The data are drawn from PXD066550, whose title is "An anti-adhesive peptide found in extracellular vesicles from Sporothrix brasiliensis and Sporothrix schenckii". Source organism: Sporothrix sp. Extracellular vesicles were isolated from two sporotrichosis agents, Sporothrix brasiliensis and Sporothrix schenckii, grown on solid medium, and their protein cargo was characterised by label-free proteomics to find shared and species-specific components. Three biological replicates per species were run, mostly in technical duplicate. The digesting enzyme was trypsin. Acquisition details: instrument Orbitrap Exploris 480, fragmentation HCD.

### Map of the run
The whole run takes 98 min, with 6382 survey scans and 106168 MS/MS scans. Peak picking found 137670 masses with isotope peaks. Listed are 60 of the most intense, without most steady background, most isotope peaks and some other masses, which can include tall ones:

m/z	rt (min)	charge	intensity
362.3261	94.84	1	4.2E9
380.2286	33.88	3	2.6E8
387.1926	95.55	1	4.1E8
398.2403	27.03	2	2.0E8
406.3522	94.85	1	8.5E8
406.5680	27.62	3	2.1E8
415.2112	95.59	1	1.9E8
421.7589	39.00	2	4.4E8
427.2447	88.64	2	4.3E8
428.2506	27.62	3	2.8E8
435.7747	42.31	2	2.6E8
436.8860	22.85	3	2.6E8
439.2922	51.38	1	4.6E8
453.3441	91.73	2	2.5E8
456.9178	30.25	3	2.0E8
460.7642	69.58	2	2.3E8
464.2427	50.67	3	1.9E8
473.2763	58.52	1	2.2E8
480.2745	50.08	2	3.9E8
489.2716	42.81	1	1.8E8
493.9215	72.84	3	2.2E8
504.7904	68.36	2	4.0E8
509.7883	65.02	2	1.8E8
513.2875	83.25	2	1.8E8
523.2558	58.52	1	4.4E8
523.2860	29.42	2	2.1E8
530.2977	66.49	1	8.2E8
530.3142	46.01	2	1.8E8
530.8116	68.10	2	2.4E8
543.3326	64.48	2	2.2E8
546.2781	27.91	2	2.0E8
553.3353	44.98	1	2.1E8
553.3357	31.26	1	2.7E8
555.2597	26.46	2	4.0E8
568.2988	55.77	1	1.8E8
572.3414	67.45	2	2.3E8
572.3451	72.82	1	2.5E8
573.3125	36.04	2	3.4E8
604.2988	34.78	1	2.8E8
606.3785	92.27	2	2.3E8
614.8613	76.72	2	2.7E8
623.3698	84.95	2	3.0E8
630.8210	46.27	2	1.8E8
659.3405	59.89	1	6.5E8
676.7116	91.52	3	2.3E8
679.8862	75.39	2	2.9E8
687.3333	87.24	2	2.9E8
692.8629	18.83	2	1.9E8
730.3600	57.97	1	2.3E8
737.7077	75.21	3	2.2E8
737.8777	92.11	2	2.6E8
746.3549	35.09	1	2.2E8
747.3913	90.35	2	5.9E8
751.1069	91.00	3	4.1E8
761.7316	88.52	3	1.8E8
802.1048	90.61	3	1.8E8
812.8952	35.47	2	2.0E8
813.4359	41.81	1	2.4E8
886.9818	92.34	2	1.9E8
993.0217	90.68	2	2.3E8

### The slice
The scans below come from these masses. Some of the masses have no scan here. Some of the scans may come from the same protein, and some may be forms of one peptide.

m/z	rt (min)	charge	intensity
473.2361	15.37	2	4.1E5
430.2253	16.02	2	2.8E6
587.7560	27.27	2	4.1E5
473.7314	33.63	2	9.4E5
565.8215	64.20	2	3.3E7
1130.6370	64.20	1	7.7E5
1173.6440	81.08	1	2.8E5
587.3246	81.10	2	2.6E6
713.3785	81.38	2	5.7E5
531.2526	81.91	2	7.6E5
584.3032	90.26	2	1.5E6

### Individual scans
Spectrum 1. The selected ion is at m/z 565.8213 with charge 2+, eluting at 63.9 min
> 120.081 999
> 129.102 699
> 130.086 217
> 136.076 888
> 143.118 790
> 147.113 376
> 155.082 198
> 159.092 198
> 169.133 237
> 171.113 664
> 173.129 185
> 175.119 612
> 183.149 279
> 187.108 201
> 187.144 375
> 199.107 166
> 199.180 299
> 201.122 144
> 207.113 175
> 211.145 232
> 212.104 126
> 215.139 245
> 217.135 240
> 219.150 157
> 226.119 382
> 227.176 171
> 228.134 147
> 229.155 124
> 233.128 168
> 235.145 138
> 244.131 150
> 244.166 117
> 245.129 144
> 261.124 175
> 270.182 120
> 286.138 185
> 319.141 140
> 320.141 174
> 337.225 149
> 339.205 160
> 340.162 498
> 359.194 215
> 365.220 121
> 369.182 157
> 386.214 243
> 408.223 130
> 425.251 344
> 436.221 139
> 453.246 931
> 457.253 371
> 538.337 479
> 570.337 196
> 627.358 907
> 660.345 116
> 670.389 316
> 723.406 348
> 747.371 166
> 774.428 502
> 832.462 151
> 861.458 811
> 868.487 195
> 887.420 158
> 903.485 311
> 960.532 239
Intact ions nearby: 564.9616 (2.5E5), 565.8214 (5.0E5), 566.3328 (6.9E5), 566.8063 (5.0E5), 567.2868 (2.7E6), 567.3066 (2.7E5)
Peak annotations:
- y1, 175.119
- y3, 386.214
- y4, 457.253
- y5, 570.337
- y6, 627.358
- y7, 774.428
- y8, 861.458
- y9, 960.532
- b2, 171.113
- b3, 270.182
- b4-H2O, 339.205
- a2, 143.118
- immonium F, 120.081
Assignment: GIVSFGIAPNR
Confidence: 99%

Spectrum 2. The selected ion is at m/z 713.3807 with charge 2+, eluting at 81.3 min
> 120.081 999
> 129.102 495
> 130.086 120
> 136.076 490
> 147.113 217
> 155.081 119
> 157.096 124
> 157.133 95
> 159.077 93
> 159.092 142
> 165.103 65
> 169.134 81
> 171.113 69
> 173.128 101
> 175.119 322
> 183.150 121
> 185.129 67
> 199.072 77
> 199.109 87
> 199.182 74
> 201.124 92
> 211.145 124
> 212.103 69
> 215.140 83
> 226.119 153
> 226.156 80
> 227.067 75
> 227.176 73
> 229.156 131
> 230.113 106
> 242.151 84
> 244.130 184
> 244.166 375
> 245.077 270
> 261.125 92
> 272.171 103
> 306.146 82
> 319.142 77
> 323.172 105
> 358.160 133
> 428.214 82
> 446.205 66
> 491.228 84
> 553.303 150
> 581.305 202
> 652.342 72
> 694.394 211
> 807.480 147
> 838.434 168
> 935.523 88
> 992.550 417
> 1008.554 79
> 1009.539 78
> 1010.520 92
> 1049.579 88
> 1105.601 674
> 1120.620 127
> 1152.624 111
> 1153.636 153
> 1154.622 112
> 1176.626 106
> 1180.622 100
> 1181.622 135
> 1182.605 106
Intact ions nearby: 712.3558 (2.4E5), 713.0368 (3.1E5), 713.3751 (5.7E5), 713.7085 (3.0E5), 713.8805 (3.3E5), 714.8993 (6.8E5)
Peak annotations:
- y1, 175.119
- y5, 581.305
- y6, 694.394
- y7, 807.480
- y8, 935.523
- y9, 992.550
- y10, 1120.620
- b2, 159.077
- b3, 306.146
- b5, 491.228
- b11, 1180.622
- immonium F, 120.081
- b11 13C, 1181.622
Assignment: TGFQGQLISTFAR
Confidence: 50%
Could also be: TGFQGQIISTFAR, 50%
Leucine and isoleucine cannot be told apart here.

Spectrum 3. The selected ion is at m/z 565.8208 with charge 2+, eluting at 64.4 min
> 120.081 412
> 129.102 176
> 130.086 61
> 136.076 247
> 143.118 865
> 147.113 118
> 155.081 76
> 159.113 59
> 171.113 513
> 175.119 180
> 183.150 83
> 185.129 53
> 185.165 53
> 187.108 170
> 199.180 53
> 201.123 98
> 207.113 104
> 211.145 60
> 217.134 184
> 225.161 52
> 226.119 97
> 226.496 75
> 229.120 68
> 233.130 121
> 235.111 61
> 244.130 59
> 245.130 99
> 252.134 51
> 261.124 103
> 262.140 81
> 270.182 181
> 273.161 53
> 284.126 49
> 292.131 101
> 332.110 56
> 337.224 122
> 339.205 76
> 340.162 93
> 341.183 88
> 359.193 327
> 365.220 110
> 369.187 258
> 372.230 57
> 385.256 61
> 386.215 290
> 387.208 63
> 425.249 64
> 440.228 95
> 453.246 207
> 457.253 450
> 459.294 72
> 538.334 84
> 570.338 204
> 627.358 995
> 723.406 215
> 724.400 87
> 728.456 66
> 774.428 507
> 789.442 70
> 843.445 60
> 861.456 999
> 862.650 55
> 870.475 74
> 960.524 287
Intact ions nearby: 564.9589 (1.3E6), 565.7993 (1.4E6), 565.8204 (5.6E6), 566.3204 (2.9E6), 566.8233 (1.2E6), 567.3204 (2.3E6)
The same precursor as scan 1. Shared peaks include scan 1's y1, y3, y4, y5, y6, y7, y8 and y9.
Peak annotations:
- y1, 175.119
- y3, 386.215
- y4, 457.253
- y5, 570.338
- y6, 627.358
- y7, 774.428
- y8, 861.456
- y9, 960.524
- b2, 171.113
- b3, 270.182
- y3-NH3, 369.187
- y4-NH3, 440.228
- y8-H2O, 843.445
- b4-H2O, 339.205
- a2, 143.118
- internal VS-CO, 159.113
- internal IA, 185.129
- internal VS, 187.108
- internal SFG, 292.131
- immonium F, 120.081
Assignment: GIVSFGIAPNR
Confidence: 99%

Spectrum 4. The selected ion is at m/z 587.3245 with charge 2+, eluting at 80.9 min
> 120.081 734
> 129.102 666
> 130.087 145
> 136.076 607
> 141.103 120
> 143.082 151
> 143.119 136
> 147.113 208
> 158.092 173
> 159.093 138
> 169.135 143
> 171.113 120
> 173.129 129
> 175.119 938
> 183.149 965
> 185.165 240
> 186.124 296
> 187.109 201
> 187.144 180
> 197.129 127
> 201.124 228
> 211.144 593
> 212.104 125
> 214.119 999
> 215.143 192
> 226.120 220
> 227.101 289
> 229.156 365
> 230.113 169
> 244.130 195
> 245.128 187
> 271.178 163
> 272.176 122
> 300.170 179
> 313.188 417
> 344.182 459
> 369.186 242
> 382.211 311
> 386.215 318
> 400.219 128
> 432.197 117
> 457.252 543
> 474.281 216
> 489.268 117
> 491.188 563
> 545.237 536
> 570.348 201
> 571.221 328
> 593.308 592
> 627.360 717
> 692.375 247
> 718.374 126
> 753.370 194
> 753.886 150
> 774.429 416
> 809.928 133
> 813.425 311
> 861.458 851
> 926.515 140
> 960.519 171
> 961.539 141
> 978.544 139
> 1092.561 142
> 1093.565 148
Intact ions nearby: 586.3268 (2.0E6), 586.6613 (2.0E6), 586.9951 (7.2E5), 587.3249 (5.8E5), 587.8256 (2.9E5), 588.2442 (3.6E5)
Relative to scan 1, this peptide measures about 43.01 Da heavier. The peaks in common include scan 1's y1, y3, y4, y6, y7, y8 and y9. Moved by the same mass: that scan's b2 to 214.119, b3 to 313.188.
Peak annotations:
- y1, 175.119
- y3, 386.215
- y4, 457.252
- y6, 627.360
- y7, 774.429
- y8, 861.458
- y9, 960.519
- b2, 214.119
- b3, 313.188
- b4, 400.219
- y1-NH3, 158.092
- y3-NH3, 369.186
- b4-H2O, 382.211
- a2, 186.124
- immonium F, 120.081
Assignment: [+43.0058]-GIVSFGIAPNR
Confidence: 90%

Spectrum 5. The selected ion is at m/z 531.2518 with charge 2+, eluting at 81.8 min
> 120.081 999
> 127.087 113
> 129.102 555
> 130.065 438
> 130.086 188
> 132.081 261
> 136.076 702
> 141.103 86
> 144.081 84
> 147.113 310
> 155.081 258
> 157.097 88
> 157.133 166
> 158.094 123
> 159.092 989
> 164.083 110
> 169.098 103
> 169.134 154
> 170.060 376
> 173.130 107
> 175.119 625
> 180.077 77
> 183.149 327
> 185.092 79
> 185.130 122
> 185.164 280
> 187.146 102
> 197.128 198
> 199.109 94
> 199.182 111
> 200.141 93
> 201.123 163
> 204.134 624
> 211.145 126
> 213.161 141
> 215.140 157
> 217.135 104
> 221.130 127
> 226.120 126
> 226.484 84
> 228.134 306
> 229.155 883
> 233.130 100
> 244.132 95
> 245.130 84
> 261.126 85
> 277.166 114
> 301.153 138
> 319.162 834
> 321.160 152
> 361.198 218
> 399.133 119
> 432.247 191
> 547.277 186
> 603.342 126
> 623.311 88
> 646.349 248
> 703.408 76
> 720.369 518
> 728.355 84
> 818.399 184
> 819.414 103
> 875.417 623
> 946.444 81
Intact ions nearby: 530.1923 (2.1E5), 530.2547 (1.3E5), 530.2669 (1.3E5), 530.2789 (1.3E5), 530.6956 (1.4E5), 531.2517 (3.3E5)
Peak annotations:
- y1, 175.119
- y2, 361.198
- y3, 547.277
- y4, 646.349
- y6, 818.399
- y7, 875.417
- y1-NH3, 158.094
- immonium W, 159.092
Assignment: WGGDVWWR
Confidence: 99%

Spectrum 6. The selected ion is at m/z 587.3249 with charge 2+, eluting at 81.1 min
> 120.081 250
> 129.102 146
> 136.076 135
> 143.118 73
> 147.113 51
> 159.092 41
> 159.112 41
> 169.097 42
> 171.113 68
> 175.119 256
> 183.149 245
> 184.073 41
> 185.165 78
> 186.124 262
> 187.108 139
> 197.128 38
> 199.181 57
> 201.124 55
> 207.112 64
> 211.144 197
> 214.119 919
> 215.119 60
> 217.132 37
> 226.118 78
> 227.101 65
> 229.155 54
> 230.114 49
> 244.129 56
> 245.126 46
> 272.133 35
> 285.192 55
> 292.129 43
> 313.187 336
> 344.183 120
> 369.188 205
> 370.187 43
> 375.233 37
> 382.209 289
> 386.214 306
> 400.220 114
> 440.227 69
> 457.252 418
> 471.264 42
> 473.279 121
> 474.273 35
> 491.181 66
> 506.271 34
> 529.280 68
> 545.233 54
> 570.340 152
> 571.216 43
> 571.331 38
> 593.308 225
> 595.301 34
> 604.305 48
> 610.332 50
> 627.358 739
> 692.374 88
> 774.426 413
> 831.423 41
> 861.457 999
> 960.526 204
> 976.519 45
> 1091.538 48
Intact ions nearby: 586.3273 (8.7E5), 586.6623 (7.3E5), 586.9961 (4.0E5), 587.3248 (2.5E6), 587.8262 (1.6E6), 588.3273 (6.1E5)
Same precursor as scan 4 and at about the same time. The peaks in common include that scan's b4, y1, y3, y4, y6, y7, y8 and y9.
Peak annotations:
- y1, 175.119
- y3, 386.214
- y4, 457.252
- y5, 570.340
- y6, 627.358
- y7, 774.426
- y8, 861.457
- y9, 960.526
- b2, 214.119
- b3, 313.187
- b4, 400.220
- b6, 604.305
- y2-NH3, 272.133
- y3-NH3, 369.188
- y4-NH3, 440.227
- y6-NH3, 610.332
- b4-H2O, 382.209
- b5-H2O, 529.280
- a2, 186.124
- a3, 285.192
- internal GI-CO, 143.118
- internal VS-CO, 159.112
- internal AP, 169.097
- internal GI, 171.113
- internal VS, 187.108
- internal SFG, 292.129
- immonium F, 120.081
Assignment: [+43.0058]-GIVSFGIAPNR
Confidence: 90%

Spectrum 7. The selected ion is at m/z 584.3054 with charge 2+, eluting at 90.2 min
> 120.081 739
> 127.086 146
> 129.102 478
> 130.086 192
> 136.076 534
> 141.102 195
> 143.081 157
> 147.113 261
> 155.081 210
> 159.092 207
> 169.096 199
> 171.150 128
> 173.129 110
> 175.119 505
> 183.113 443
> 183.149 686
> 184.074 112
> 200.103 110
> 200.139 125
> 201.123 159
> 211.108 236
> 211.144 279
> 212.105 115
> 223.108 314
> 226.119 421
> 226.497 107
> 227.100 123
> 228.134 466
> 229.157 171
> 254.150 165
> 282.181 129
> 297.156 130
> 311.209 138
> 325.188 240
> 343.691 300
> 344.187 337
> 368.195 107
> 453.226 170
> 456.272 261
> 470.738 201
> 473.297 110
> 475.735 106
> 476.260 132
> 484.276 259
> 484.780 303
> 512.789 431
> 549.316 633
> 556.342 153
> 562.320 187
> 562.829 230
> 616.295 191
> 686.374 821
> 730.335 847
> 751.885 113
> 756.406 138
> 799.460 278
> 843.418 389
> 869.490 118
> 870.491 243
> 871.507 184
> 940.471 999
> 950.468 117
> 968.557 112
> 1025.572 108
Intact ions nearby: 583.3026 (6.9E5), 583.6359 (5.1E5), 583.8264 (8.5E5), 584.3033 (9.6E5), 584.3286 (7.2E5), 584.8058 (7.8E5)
Peak annotations:
- y1, 175.119
- y3, 453.226
- y4, 616.295
- y5, 730.335
- y6, 843.418
- y7, 940.471
- y7++, 470.738
- b2, 228.134
- b3, 325.188
- b2-NH3, 211.108
- a2, 200.139
- immonium F, 120.081
- immonium Y, 136.076
Assignment: LNPLNYMFR
Confidence: 99%

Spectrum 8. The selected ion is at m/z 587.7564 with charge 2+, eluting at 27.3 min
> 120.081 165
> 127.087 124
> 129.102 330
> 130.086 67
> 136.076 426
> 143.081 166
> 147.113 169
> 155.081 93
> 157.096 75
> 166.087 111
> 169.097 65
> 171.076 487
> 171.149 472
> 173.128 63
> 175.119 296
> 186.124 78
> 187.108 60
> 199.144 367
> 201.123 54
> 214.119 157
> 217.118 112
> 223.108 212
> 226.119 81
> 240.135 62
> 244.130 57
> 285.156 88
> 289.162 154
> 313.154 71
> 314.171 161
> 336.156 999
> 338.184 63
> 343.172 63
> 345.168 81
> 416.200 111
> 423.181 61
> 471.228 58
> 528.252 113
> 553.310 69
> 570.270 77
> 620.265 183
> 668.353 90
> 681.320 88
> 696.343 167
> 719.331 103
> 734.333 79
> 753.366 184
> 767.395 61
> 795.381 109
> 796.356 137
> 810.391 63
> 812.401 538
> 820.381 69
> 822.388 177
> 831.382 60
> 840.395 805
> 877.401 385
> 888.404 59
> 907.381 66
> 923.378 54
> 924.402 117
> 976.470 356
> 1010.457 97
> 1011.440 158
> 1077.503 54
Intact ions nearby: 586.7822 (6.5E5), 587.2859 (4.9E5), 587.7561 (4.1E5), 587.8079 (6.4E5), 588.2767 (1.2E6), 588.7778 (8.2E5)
Peak annotations:
- y1, 175.119
- y2, 338.184
- y5, 681.320
- y6, 796.356
- y7, 924.402
- y8, 1011.440
- y7-NH3, 907.381
- a2, 223.108
- immonium Y, 136.076
Assignment: YSQDDEVYR
Confidence: 90%

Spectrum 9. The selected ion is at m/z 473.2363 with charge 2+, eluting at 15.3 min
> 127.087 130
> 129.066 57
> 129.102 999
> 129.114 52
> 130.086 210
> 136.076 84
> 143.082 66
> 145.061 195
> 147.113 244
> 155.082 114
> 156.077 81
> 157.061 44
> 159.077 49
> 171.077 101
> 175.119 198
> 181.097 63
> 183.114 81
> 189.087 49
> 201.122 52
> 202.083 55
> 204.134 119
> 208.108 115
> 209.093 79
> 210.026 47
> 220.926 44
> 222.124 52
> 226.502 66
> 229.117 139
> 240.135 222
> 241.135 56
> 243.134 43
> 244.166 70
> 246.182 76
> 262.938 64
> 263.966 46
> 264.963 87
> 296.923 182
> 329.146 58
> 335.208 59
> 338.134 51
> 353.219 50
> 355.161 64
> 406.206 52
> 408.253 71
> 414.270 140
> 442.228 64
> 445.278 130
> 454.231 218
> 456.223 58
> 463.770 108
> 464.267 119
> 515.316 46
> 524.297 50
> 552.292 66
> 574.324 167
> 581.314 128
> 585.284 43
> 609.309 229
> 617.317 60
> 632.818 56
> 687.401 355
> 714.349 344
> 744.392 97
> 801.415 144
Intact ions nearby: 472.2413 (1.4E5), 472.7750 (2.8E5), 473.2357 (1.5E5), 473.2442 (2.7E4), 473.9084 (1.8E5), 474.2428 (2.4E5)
Peak annotations:
- y1, 147.113
- y2, 204.134
- y4, 414.270
- y5, 515.316
- y8, 744.392
- y9, 801.415
- b2, 145.061
- b3, 202.083
- y1-H2O, 129.102
- y1-NH3, 130.086
Assignment: SGGGGDTPLGK
Confidence: 99%

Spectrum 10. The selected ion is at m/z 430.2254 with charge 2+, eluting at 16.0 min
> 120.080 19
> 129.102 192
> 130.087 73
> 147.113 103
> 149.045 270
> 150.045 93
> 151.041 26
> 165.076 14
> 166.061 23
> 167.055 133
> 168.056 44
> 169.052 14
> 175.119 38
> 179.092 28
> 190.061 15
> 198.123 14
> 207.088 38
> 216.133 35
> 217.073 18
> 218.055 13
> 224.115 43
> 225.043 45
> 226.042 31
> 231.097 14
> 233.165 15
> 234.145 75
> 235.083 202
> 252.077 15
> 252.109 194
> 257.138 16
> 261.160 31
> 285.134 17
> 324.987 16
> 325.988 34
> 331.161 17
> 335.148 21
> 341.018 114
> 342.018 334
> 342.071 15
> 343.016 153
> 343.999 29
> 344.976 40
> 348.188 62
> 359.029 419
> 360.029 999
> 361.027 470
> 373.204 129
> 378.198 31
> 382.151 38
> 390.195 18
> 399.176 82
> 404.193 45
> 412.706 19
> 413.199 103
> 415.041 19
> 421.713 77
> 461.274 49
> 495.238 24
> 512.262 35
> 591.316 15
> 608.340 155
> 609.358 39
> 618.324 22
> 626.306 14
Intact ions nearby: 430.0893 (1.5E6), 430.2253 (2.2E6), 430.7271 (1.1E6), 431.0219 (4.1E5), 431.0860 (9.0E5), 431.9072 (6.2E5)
Peak annotations:
- y1, 147.113
- y2, 234.145
- y3, 348.188
- y4, 461.274
- y5, 608.340
- y6++, 373.204
- b2, 252.109
- b3, 399.176
- b4, 512.262
- b5, 626.306
- y1-H2O, 129.102
- y1-NH3, 130.087
- y2-H2O, 216.133
- y3-NH3, 331.161
- y5-NH3, 591.316
- b2-NH3, 235.083
- b3-NH3, 382.151
- b4-NH3, 495.238
- a2, 224.115
- p-NH3++, 421.713
- immonium F, 120.080
Assignment: NHFLNSK
Confidence: 99%

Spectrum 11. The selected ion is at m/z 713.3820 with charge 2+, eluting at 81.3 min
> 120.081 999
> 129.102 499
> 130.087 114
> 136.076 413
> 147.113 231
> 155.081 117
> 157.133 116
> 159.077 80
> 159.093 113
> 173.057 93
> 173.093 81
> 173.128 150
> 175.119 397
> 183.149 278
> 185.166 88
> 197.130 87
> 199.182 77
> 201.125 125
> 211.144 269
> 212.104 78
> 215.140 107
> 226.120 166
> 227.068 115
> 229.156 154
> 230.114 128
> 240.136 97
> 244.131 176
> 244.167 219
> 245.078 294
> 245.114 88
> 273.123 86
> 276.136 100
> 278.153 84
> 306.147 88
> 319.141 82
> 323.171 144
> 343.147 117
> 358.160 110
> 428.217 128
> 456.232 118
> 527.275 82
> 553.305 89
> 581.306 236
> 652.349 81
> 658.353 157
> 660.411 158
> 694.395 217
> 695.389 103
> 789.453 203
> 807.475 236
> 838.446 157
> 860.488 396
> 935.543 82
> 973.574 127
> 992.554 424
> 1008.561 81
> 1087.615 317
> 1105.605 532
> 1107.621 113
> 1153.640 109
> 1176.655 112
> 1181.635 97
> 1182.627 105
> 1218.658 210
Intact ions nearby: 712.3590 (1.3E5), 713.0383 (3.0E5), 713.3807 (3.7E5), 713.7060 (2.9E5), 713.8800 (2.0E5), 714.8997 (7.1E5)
Peak annotations:
- y1, 175.119
- y5, 581.306
- y6, 694.395
- y7, 807.475
- y8, 935.543
- y9, 992.554
- b2, 159.077
- b3, 306.147
- y7-H2O, 789.453
- a3, 278.153
- immonium F, 120.081
Assignment: TGFQGQLISTFAR
Confidence: 50%
Could also be: TGFQGQIISTFAR, 50%
Leucine and isoleucine cannot be told apart here.

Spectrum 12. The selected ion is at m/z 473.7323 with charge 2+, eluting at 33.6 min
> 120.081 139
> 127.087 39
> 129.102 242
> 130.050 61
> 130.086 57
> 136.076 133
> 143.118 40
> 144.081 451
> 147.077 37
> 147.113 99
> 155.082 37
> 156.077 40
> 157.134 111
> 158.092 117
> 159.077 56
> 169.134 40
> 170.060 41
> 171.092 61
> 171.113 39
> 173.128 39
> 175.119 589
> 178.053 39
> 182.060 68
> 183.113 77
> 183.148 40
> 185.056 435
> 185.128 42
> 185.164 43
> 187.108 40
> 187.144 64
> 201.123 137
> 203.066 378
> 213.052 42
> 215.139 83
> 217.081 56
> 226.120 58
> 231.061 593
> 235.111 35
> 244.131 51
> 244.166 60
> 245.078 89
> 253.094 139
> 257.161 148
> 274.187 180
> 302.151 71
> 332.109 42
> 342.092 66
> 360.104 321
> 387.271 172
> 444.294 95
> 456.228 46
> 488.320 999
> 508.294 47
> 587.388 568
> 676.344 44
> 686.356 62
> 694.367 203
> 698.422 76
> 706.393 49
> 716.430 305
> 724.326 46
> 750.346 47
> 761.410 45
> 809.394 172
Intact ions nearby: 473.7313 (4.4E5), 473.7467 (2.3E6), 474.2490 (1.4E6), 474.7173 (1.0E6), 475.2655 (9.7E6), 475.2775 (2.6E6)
Peak annotations:
- y1, 175.119
- y5, 694.367
- y6, 809.394
- b2, 253.094
- y1-NH3, 158.092
- immonium Y, 136.076
Assignment: HDWYVAR
Confidence: 75%

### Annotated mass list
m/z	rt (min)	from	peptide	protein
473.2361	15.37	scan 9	SGGGGDTPLGK	QCR8
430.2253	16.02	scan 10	NHFLNSK	QCR8
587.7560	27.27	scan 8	YSQDDEVYR	NAD-dependent epimerase/dehydratase domain-containing protein (A0ABP0BE33)
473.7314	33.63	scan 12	HDWYVAR (uncertain)	CYC3, if the peptide is right
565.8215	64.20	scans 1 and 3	GIVSFGIAPNR	QCR8
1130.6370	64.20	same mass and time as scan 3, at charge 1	GIVSFGIAPNR	QCR8
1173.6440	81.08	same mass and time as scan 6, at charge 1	[+43.0058]-GIVSFGIAPNR	QCR8
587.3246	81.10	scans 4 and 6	[+43.0058]-GIVSFGIAPNR	QCR8
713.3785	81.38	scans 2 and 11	TGFQGQLISTFAR (I or L uncertain)	NAD-dependent epimerase/dehydratase domain-containing protein (A0ABP0BE33)
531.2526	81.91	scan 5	WGGDVWWR	CYC3
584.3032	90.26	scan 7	LNPLNYMFR	CYC3

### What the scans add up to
- Scans 1, 3, 4, 6, 9 and 10: 3 peptides of Cytochrome b-c1 complex subunit 8 (QCR8, A0ABP0DB53, Sporothrix epigloea). These scans cover residues 9-19, 79-89 and 133-139 of its 147 residues.
- Scans 2, 8 and 11: 2 peptides of NAD-dependent epimerase/dehydratase domain-containing protein (SEUCBS140593_003311, A0ABP0BE33, Sporothrix eucalyptigena). These scans cover residues 94-102 and 280-292 of its 378 residues.
- Scans 5 and 7: 2 peptides of Holocytochrome c-type synthase (CYC3, A0ABP0CLK3, Sporothrix eucalyptigena). These scans cover residues 105-113 and 323-330 of its 344 residues. Scan 12 may belong here too.